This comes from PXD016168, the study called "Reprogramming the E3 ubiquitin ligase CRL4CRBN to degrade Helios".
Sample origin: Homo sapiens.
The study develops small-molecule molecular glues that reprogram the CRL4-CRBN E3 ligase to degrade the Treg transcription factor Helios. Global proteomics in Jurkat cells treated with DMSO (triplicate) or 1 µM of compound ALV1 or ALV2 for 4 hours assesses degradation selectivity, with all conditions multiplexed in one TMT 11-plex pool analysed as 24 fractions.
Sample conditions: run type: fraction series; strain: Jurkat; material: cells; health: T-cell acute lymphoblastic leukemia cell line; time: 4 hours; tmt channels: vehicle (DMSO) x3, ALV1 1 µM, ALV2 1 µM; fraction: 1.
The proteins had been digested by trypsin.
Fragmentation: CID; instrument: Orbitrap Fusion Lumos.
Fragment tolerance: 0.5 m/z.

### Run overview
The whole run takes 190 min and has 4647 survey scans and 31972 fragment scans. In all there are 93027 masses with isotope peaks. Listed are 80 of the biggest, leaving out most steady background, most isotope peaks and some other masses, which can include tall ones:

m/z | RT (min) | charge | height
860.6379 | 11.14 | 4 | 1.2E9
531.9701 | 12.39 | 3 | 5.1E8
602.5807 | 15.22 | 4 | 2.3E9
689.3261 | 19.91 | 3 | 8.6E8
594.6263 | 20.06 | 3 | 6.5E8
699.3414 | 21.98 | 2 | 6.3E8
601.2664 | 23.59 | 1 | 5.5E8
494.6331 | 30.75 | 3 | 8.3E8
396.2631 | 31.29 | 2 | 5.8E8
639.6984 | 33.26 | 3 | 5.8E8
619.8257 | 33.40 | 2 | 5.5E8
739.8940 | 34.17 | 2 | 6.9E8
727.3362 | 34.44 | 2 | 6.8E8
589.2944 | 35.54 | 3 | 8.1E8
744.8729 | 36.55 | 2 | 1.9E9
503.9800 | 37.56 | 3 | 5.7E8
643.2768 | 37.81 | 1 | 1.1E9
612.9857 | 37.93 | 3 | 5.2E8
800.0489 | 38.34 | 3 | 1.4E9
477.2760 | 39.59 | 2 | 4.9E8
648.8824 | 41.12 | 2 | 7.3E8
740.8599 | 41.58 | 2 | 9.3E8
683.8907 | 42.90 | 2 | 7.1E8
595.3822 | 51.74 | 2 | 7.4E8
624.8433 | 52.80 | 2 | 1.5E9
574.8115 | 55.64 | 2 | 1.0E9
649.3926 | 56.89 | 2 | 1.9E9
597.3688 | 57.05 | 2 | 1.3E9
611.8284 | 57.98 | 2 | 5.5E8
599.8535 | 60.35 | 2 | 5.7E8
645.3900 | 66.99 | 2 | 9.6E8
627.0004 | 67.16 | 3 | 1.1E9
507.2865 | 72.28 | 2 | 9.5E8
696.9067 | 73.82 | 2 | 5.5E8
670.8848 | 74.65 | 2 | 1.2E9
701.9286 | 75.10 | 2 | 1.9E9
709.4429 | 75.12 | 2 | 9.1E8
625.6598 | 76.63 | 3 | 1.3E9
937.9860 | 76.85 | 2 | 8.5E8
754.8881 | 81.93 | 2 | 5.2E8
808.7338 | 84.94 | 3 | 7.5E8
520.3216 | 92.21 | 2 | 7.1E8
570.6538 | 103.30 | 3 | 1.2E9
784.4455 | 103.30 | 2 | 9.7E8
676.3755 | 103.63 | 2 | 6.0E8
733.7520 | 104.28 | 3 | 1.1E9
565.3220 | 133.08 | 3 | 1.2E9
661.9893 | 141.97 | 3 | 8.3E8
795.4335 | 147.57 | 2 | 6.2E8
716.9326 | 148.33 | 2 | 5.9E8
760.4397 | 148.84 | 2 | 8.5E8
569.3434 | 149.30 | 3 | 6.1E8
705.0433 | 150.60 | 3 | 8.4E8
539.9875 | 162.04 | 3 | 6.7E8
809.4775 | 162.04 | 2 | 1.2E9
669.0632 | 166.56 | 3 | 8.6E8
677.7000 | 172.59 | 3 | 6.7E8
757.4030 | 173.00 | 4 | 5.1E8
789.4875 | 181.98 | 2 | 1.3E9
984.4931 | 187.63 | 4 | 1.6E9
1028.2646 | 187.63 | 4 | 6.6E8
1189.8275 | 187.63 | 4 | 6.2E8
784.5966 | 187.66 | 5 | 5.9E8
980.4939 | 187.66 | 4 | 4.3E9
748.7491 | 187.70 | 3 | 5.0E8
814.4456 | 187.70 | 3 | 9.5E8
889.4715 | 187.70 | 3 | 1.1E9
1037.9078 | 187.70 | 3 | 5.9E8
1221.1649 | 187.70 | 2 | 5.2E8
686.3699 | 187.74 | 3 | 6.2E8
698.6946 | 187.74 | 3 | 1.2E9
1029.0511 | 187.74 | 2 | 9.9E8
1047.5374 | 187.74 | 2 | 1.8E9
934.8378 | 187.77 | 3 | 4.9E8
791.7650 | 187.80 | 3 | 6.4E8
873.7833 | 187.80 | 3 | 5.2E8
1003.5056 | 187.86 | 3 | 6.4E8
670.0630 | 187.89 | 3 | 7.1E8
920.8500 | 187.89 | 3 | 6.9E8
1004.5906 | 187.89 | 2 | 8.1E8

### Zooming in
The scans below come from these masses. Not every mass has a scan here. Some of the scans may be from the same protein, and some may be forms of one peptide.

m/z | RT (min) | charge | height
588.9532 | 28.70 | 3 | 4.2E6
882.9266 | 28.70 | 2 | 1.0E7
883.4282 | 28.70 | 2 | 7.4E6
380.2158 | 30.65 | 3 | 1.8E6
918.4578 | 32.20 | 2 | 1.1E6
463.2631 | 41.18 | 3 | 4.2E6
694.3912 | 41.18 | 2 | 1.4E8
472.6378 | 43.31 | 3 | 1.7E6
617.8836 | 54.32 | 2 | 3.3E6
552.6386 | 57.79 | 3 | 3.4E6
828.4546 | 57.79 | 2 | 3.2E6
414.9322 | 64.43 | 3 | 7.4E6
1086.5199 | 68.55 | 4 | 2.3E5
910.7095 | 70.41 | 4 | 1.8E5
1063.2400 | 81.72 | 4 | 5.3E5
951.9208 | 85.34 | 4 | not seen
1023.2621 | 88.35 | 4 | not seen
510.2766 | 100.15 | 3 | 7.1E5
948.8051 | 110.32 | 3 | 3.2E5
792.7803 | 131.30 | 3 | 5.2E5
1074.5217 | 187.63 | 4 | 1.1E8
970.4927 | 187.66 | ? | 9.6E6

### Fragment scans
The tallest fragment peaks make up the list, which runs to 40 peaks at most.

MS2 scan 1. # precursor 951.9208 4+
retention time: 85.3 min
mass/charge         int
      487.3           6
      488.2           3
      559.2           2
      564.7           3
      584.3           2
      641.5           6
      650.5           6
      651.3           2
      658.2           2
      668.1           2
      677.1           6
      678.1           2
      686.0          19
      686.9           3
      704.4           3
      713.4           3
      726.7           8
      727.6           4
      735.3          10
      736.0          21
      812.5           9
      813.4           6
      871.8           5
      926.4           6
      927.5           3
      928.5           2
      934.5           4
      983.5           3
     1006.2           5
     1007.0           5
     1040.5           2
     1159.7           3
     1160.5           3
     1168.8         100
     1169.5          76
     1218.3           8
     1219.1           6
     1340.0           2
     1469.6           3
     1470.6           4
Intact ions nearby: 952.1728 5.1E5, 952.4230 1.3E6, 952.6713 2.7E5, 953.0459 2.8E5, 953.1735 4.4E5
Possible sequences:
  [TMT6plex]-QEPEVNGGSGDAVPSGNEVSENMEEEAENQAESR	0.90
Protein: Nuclear autoantigenic sperm protein (NASP, P49321)
Peak annotations:
* 487.3 = b2
* 584.3 = b3
* 686.0 = b12²⁺
* 704.4 = y6
* 713.4 = b4
* 735.3 = b13²⁺
* 812.5 = b5
* 813.4 = b5 13C
* 926.4 = b6
* 927.5 = b6 13C
* 983.5 = b7
* 1040.5 = b8
* 1168.8 = y21²⁺
* 1218.3 = y22²⁺
* 1340.0 = y25²⁺
* 1469.6 = b13
* 1470.6 = b13 13C

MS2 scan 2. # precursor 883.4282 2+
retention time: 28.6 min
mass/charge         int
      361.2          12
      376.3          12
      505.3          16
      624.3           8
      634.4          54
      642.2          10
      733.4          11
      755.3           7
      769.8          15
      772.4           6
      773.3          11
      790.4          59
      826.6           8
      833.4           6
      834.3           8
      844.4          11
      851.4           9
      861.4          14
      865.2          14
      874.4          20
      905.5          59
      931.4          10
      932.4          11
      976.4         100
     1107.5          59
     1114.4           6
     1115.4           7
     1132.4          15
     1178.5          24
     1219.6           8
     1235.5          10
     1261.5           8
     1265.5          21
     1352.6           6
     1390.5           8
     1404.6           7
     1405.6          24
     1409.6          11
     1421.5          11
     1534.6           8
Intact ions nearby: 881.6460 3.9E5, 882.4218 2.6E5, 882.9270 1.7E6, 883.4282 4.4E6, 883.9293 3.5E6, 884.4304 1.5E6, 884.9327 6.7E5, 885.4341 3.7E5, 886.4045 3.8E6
Possible sequences:
  [TMT6plex]-DGETSLVTGEADEGR at M+1	0.50
Protein: DDB1- and CUL4-associated factor 5 (DCAF5, Q96JK2), if the peptide is right
Peak annotations:
* 361.2 = y3
* 733.4 = y7
* 834.3 = y8
* 931.4 = b7
* 1115.4 = y11-H2O
* 1404.6 = b12

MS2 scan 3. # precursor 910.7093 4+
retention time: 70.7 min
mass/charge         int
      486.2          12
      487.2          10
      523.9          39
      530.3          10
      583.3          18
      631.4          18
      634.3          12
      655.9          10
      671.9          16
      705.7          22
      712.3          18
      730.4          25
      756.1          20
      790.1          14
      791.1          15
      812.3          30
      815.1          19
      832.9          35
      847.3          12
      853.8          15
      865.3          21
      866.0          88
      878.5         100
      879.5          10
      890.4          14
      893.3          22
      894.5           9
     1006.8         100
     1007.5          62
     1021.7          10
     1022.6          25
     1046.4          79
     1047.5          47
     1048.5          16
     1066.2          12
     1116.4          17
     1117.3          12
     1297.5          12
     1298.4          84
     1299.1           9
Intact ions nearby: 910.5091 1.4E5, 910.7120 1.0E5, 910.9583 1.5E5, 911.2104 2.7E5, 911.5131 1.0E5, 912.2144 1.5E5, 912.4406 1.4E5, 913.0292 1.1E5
Possible sequences:
  [TMT6plex]-GGAAPEGPN[Deamidated]EAEVTSGK[TMT6plex]PEQEVPDAEEEK[TMT6plex]	0.75
Protein: Nuclear autoantigenic sperm protein (NASP, P49321), if the peptide is right
Peak annotations:
* 486.2 = b4
* 523.9 = y7²⁺
* 583.3 = b5
* 634.3 = y3
* 712.3 = b6
* 756.1 = b14²⁺
* 1006.8 = b17²⁺
* 1046.4 = y7
* 1047.5 = y7 13C
* 1116.4 = y16²⁺
* 1297.5 = b22²⁺

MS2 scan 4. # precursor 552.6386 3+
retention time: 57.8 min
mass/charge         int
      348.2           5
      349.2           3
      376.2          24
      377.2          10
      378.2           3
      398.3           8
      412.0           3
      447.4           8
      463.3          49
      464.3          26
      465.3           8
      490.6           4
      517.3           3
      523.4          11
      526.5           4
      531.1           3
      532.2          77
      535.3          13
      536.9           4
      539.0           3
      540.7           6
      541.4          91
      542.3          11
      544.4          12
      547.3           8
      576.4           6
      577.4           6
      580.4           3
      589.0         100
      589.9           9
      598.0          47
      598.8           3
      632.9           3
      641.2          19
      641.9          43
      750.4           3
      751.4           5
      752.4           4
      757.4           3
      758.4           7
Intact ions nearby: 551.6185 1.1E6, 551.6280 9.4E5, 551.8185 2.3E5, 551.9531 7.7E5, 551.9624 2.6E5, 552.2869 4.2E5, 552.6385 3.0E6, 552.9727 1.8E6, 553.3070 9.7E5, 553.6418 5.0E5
Possible sequences:
  [TMT6plex]-SFDANGASTLSK[TMT6plex]	0.90
Protein: WW domain-containing adapter protein with coiled-coil (WAC, Q9BTA9)
Peak annotations:
* 376.2 = y1
* 463.3 = y2
* 576.4 = y3
* 641.2 = b11²⁺

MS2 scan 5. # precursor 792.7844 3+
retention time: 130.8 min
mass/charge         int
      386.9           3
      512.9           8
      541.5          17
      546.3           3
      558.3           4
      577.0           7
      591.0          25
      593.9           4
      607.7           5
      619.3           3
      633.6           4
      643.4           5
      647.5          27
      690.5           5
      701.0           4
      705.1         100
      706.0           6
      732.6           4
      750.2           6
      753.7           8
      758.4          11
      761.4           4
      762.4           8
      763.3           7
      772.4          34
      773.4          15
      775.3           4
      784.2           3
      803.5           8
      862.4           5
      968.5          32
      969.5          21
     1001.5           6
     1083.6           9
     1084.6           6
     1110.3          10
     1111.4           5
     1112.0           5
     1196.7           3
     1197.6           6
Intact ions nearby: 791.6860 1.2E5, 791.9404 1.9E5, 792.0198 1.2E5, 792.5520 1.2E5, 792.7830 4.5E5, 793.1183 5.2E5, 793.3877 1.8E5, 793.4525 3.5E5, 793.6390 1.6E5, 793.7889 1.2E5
Possible sequences:
  [TMT6plex]-STPQFPHGVIDPVPEVAK[TMT6plex]	0.99
Protein: Sphingosine-1-phosphate lyase 1 (SGPL1, O95470)
Peak annotations:
* 512.9 = b7²⁺
* 541.5 = b8²⁺
* 546.3 = y3
* 591.0 = b9²⁺
* 643.4 = b4
* 647.5 = b10²⁺
* 705.1 = b11²⁺
* 762.4 = a5
* 772.4 = y5
* 773.4 = y5 13C
* 968.5 = y7
* 969.5 = y7 13C
* 1083.6 = y8
* 1084.6 = y8 13C
* 1196.7 = y9

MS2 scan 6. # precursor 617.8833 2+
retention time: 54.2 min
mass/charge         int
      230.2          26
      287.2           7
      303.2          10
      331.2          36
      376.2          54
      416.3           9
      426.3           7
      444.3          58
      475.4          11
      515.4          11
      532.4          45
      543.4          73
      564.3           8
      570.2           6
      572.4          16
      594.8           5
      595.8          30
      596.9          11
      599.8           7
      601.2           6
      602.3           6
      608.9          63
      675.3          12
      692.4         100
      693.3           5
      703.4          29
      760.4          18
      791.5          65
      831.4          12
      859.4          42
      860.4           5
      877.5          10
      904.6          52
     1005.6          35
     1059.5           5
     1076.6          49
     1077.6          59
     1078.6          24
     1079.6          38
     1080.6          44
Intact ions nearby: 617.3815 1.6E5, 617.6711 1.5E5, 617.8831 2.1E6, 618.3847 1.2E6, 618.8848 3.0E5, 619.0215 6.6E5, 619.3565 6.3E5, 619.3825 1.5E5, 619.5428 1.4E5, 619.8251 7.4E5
Possible sequences:
  [TMT6plex]-TLVC[Carbamidomethyl]GVK[TMT6plex]	0.99
Protein: Transformation/transcription domain-associated protein (TRRAP, Q9Y4A5)
Peak annotations:
* 303.2 = a1
* 331.2 = b1
* 376.2 = y1
* 416.3 = a2
* 426.3 = b2-H2O
* 444.3 = b2
* 475.4 = y2
* 515.4 = a3 or y3-NH3
* 532.4 = y3
* 543.4 = b3
* 608.9 = p-H2O²⁺
* 675.3 = y4-NH3
* 692.4 = y4
* 693.3 = y4 13C
* 703.4 = b4
* 760.4 = b5
* 791.5 = y5
* 831.4 = a6
* 859.4 = b6
* 860.4 = b6 13C
* 904.6 = y6

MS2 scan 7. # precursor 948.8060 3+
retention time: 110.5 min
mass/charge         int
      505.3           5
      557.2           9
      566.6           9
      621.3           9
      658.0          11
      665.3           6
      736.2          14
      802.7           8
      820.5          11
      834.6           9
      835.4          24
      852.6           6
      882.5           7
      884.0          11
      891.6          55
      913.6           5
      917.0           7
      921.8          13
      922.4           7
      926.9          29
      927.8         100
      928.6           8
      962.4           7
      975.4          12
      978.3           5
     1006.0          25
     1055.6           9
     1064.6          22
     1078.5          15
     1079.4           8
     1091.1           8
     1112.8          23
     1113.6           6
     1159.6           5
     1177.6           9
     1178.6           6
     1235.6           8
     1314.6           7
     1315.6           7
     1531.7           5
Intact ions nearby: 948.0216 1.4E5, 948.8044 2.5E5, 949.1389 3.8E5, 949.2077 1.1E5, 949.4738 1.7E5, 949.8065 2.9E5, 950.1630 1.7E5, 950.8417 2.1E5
Possible sequences:
  [TMT6plex]-M[Oxidation]EN[Deamidated]GVLGNALEGVHVEEEEGEK[TMT6plex]	0.80
Protein: Nuclear autoantigenic sperm protein (NASP, P49321), if the peptide is right
Peak annotations:
* 505.3 = y2
* 621.3 = b3
* 658.0 = y9²⁺
* 736.2 = y11²⁺ or y19-H2O³⁺
* 820.5 = y5
* 834.6 = b14²⁺
* 884.0 = b15²⁺
* 978.3 = y16²⁺
* 1078.5 = y7
* 1079.4 = y7 13C
* 1112.8 = y19²⁺
* 1159.6 = y8-H2O
* 1177.6 = y8
* 1178.6 = y8 13C
* 1314.6 = y9
* 1315.6 = y9 13C

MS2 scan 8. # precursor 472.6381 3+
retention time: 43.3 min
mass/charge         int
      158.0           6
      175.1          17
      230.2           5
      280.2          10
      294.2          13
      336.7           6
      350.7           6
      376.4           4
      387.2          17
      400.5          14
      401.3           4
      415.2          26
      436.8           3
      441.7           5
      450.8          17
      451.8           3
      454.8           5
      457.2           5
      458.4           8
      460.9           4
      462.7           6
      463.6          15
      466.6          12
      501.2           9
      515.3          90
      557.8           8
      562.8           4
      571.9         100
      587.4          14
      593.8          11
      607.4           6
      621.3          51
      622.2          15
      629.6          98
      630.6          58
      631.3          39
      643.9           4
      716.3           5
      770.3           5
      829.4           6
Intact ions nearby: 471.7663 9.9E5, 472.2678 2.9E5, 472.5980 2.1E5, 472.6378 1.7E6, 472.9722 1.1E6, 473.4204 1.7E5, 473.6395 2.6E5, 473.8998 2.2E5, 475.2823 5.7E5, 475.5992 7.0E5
Possible sequences:
  [TMT6plex]-K[TMT6plex]IEAEIVR	0.99
Protein: Sphingosine-1-phosphate lyase 1 (SGPL1, O95470)
Peak annotations:
* 158.0 = y1-NH3
* 175.1 = y1
* 294.2 = y5²⁺ or b1²⁺
* 350.7 = b2²⁺
* 387.2 = y3
* 415.2 = y7²⁺ or b3²⁺
* 441.7 = b4-H2O²⁺
* 450.8 = b4²⁺
* 466.6 = p-H2O³⁺
* 515.3 = b5²⁺
* 562.8 = b6-H2O²⁺
* 571.9 = b6²⁺
* 587.4 = y5 or b1
* 621.3 = b7²⁺
* 716.3 = y6

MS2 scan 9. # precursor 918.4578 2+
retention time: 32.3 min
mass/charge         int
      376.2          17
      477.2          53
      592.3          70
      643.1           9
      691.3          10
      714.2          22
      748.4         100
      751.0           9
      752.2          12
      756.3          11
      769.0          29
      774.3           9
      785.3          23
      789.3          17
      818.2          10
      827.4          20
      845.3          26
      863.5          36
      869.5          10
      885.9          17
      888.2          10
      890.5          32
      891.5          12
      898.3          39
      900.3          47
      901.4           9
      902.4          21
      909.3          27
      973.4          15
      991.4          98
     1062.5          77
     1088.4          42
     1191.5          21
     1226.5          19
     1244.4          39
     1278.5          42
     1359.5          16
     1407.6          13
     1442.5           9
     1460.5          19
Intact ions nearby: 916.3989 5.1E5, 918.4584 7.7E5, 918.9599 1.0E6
Possible sequences:
  LSVEESEAAGDGVDTK[TMT6plex]	0.99
Protein: Nuclear autoantigenic sperm protein (NASP, P49321)
Peak annotations:
* 376.2 = y1
* 477.2 = y2
* 592.3 = y3
* 691.3 = y4
* 748.4 = y5
* 756.3 = b7-H2O
* 769.0 = y13²⁺
* 774.3 = b7
* 818.2 = y14²⁺
* 827.4 = b8-H2O
* 845.3 = b8
* 863.5 = y6
* 898.3 = b9-H2O
* 902.4 = y7-H2O
* 909.3 = p-H2O²⁺
* 973.4 = b10
* 991.4 = y8
* 1062.5 = y9
* 1088.4 = b11
* 1191.5 = y10
* 1226.5 = b13-H2O
* 1244.4 = b13
* 1278.5 = y11
* 1359.5 = b14
* 1407.6 = y12
* 1442.5 = b15-H2O
* 1460.5 = b15

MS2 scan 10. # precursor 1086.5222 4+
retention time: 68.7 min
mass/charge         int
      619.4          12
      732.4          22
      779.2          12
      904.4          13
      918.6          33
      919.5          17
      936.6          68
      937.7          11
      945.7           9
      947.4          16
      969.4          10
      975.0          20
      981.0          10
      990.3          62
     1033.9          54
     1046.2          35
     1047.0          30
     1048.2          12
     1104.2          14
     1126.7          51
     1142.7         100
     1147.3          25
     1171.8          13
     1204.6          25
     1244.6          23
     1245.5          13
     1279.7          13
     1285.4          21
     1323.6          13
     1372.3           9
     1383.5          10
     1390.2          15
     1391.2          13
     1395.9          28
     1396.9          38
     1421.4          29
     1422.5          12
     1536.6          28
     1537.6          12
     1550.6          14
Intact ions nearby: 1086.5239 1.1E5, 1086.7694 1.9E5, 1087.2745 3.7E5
Possible sequences:
  [TMT6plex]-EGEETEGSEEDDK[TMT6plex]ENDK[TMT6plex]TEEMPNDSVLENK[TMT6plex]	0.99
Protein: Nuclear autoantigenic sperm protein (NASP, P49321)
Peak annotations:
* 619.4 = y3
* 732.4 = y4
* 904.4 = b6
* 918.6 = y6
* 919.5 = y6 13C
* 936.6 = y18³⁺
* 947.4 = b13²⁺ or b19³⁺
* 975.0 = y19³⁺
* 990.3 = b20³⁺
* 1033.9 = b21³⁺
* 1104.2 = y15²⁺
* 1126.7 = b16²⁺
* 1142.7 = b24³⁺
* 1147.3 = y24³⁺ or y8
* 1171.8 = b25³⁺
* 1204.6 = b26³⁺
* 1244.6 = y9
* 1245.5 = y9 13C
* 1285.4 = b28³⁺
* 1421.4 = b11
* 1422.5 = b11 13C
* 1536.6 = b12
* 1537.6 = b12 13C
* 1550.6 = b21²⁺

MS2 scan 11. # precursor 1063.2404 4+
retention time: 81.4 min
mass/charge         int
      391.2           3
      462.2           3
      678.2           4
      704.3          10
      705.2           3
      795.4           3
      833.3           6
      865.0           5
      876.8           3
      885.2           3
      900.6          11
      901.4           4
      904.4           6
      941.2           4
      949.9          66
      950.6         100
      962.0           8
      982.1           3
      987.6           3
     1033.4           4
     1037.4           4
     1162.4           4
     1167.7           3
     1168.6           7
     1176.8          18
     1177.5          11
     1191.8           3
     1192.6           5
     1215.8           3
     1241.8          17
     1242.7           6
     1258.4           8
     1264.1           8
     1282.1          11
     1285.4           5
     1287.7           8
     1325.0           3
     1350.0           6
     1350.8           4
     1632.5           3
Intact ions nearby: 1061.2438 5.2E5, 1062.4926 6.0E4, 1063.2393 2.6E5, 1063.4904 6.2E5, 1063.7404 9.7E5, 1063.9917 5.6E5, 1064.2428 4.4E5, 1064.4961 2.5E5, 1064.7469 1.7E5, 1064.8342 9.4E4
Possible sequences:
  [TMT6plex]-AK[TMT6plex]QEPEVN[Deamidated]GGSGDAVPSGNEVSENM[Oxidation]EEEAENQAESR	0.85
Protein: Nuclear autoantigenic sperm protein (NASP, P49321)
Peak annotations:
* 391.2 = y3
* 462.2 = y4
* 704.3 = y6
* 705.2 = y6 13C
* 833.3 = y7
* 865.0 = b13²⁺
* 900.6 = b14²⁺
* 904.4 = y8
* 949.9 = b15²⁺
* 1033.4 = y9
* 1162.4 = y10
* 1176.8 = y21²⁺
* 1192.6 = b20²⁺
* 1241.8 = b21²⁺

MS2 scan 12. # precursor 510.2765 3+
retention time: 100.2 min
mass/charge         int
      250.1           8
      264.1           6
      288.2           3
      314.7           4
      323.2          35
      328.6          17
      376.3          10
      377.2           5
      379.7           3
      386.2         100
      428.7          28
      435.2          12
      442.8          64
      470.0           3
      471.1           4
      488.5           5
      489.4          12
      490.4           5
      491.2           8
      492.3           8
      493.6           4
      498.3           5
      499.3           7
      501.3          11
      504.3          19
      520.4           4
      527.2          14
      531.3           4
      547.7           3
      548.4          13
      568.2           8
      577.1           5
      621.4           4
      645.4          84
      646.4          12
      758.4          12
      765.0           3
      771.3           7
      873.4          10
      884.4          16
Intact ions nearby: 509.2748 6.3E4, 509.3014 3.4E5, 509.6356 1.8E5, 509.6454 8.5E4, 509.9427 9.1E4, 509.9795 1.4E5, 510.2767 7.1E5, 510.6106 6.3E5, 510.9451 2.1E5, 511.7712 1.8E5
Possible sequences:
  [TMT6plex]-C[Carbamidomethyl]HEDLPLFLR	0.99
Protein: Fanconi-associated nuclease 1 (FAN1, Q9Y2M0)
Peak annotations:
* 264.1 = b2²⁺
* 288.2 = y2
* 323.2 = y5²⁺
* 328.6 = b3²⁺
* 379.7 = y6²⁺
* 386.2 = b4²⁺
* 428.7 = y7-NH3²⁺ or y7-H2O²⁺
* 435.2 = y3
* 442.8 = b5²⁺
* 491.2 = b6²⁺
* 499.3 = a2
* 504.3 = p-H2O³⁺
* 527.2 = b2
* 531.3 = y4-NH3
* 547.7 = b7²⁺
* 548.4 = y4
* 621.4 = b8²⁺
* 645.4 = y5
* 646.4 = y5 13C
* 758.4 = y6
* 771.3 = b4
* 873.4 = y7
* 884.4 = b5

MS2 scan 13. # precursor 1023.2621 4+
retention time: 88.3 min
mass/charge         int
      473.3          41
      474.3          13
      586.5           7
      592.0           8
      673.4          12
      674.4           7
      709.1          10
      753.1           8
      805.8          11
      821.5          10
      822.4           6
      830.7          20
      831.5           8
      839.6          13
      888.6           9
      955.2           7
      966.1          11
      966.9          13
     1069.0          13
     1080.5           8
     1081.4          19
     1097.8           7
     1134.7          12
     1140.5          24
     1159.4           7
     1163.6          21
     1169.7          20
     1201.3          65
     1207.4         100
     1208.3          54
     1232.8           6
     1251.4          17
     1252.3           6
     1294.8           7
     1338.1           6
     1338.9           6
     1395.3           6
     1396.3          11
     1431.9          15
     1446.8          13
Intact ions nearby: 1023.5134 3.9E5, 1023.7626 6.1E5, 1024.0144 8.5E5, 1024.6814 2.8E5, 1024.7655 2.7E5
Possible sequences:
  [TMT6plex]-SDSHGLSSSLTDSSSPGVGASC[Carbamidomethyl]RPSSQPIMSQSLPK[TMT6plex]	0.90
Protein: SLIT-ROBO Rho GTPase-activating protein 2 (SRGAP2, O75044)
Peak annotations:
* 473.3 = y2
* 474.3 = y2 13C
* 586.5 = y3
* 673.4 = y4
* 674.4 = y4 13C
* 709.1 = b12²⁺
* 821.5 = b23³⁺
* 839.6 = b15²⁺
* 888.6 = y6
* 966.1 = b18²⁺
* 1080.5 = y18²⁺
* 1207.4 = y21²⁺
* 1338.1 = y24²⁺
* 1395.3 = y25²⁺

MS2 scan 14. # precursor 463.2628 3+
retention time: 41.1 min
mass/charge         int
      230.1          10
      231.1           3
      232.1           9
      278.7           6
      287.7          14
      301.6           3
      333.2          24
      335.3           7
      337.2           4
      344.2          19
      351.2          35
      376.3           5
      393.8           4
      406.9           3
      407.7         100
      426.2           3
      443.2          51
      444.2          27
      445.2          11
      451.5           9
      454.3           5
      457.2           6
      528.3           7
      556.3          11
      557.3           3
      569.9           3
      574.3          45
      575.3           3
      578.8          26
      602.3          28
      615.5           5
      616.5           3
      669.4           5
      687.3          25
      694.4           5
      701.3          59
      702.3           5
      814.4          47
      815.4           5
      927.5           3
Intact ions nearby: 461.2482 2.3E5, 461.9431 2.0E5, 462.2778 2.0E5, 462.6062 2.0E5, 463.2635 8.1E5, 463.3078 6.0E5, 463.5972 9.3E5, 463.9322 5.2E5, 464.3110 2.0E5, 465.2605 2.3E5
Possible sequences:
  [TMT6plex]-DQEVLLQTGR	0.99
Protein: Rap1 GTPase-GDP dissociation stimulator 1 (RAP1GDS1, P52306)
Peak annotations:
* 232.1 = y2
* 278.7 = y5-H2O²⁺
* 287.7 = y5²⁺
* 333.2 = y3
* 335.3 = y6-H2O²⁺
* 344.2 = y6²⁺
* 351.2 = b4²⁺
* 393.8 = y7²⁺
* 407.7 = b5²⁺
* 443.2 = y4-H2O
* 528.3 = b7²⁺
* 556.3 = y5-H2O
* 557.3 = y5-H2O 13C
* 569.9 = b8-H2O²⁺
* 574.3 = y5 or a3
* 578.8 = b8²⁺
* 602.3 = b3
* 669.4 = y6-H2O
* 687.3 = y6
* 701.3 = b4
* 702.3 = b4 13C
* 814.4 = b5
* 815.4 = b5 13C
* 927.5 = b6

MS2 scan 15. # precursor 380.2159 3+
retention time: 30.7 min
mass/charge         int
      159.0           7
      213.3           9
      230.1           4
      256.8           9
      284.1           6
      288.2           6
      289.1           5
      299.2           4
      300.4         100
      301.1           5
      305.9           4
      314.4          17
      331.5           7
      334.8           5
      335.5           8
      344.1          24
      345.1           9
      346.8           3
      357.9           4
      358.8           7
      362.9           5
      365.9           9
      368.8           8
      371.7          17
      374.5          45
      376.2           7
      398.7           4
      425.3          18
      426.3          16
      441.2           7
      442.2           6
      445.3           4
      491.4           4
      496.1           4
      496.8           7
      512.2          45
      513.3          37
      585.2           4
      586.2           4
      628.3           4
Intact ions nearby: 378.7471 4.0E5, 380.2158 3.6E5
Possible sequences:
  [TMT6plex]-NPWSHLR	0.98
Protein: Calpain-7 (CAPN7, Q9Y6W3)
Peak annotations:
* 159.0 = Imm-W
* 213.3 = y3²⁺
* 256.8 = y4²⁺
* 288.2 = y2
* 314.4 = b3²⁺
* 344.1 = b1
* 374.5 = p-H2O³⁺
* 425.3 = y3
* 441.2 = b2
* 512.2 = y4

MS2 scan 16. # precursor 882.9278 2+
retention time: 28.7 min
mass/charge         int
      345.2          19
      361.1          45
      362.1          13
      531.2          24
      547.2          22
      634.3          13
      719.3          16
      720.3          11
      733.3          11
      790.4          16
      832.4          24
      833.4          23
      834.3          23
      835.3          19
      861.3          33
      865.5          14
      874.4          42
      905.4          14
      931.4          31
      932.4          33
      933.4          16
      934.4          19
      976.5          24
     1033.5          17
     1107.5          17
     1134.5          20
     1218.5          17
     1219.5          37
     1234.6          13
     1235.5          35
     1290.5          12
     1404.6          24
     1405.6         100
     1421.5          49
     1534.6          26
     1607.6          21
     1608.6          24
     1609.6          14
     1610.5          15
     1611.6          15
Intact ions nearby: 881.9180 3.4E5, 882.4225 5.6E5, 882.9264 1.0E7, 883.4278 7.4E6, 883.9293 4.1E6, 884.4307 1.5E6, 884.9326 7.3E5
Possible sequences:
  [TMT6plex]-DGETSLVTGEADEGR	0.99
Protein: DDB1- and CUL4-associated factor 5 (DCAF5, Q96JK2)
Peak annotations:
* 345.2 = b1
* 361.1 = y3
* 362.1 = y3 13C
* 531.2 = b3
* 547.2 = y5
* 719.3 = b5
* 733.3 = y7
* 832.4 = b6
* 834.3 = y8
* 931.4 = b7
* 933.4 = y9
* 1218.5 = b10
* 1234.6 = y12
* 1404.6 = b12

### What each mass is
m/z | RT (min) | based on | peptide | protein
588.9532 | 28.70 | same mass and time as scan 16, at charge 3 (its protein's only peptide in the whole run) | [TMT6plex]-DGETSLVTGEADEGR | DCAF5 (rests on one peptide)
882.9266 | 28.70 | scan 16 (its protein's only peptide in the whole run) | [TMT6plex]-DGETSLVTGEADEGR | DCAF5 (rests on one peptide)
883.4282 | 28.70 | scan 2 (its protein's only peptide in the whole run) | [TMT6plex]-DGETSLVTGEADEGR at M+1 (only a guess) | DCAF5, if the peptide is right (rests on one peptide)
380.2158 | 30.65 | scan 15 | [TMT6plex]-NPWSHLR | CAPN7
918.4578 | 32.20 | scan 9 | LSVEESEAAGDGVDTK[TMT6plex] | NASP
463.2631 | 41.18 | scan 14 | [TMT6plex]-DQEVLLQTGR | RAP1GDS1
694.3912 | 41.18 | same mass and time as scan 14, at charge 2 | [TMT6plex]-DQEVLLQTGR | RAP1GDS1
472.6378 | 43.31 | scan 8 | [TMT6plex]-K[TMT6plex]IEAEIVR | SGPL1
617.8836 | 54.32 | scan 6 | [TMT6plex]-TLVC[Carbamidomethyl]GVK[TMT6plex] | TRRAP
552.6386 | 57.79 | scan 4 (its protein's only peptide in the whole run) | [TMT6plex]-SFDANGASTLSK[TMT6plex] | WAC (rests on one peptide)
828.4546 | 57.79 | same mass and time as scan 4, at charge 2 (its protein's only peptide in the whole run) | [TMT6plex]-SFDANGASTLSK[TMT6plex] | WAC (rests on one peptide)
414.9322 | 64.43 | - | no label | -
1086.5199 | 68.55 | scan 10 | [TMT6plex]-EGEETEGSEEDDK[TMT6plex]ENDK[TMT6plex]TEEMPNDSVLENK[TMT6plex] | NASP
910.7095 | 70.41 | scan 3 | [TMT6plex]-GGAAPEGPN[Deamidated]EAEVTSGK[TMT6plex]PEQEVPDAEEEK[TMT6plex] (uncertain) | NASP, if the peptide is right
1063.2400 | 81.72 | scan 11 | [TMT6plex]-AK[TMT6plex]QEPEVN[Deamidated]GGSGDAVPSGNEVSENM[Oxidation]EEEAENQAESR | NASP
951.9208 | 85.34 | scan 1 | [TMT6plex]-QEPEVNGGSGDAVPSGNEVSENMEEEAENQAESR | NASP
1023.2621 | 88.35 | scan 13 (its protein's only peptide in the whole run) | [TMT6plex]-SDSHGLSSSLTDSSSPGVGASC[Carbamidomethyl]RPSSQPIMSQSLPK[TMT6plex] | SRGAP2 (rests on one peptide)
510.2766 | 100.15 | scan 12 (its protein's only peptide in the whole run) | [TMT6plex]-C[Carbamidomethyl]HEDLPLFLR | FAN1 (rests on one peptide)
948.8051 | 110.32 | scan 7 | [TMT6plex]-M[Oxidation]EN[Deamidated]GVLGNALEGVHVEEEEGEK[TMT6plex] (uncertain) | NASP, if the peptide is right
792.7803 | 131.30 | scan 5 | [TMT6plex]-STPQFPHGVIDPVPEVAK[TMT6plex] | SGPL1
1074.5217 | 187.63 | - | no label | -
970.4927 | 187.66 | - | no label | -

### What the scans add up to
- Scans 1, 9, 10 and 11: 4 peptides of Nuclear autoantigenic sperm protein (NASP, P49321). These scans cover residues 427-442, 473-502 and 735-770 of its 788 residues. Scans 3 and 7 may belong here too.
- Scans 5 and 8: 2 peptides of Sphingosine-1-phosphate lyase 1 (SGPL1, O95470). These scans cover residues 183-190 and 286-303 of its 568 residues.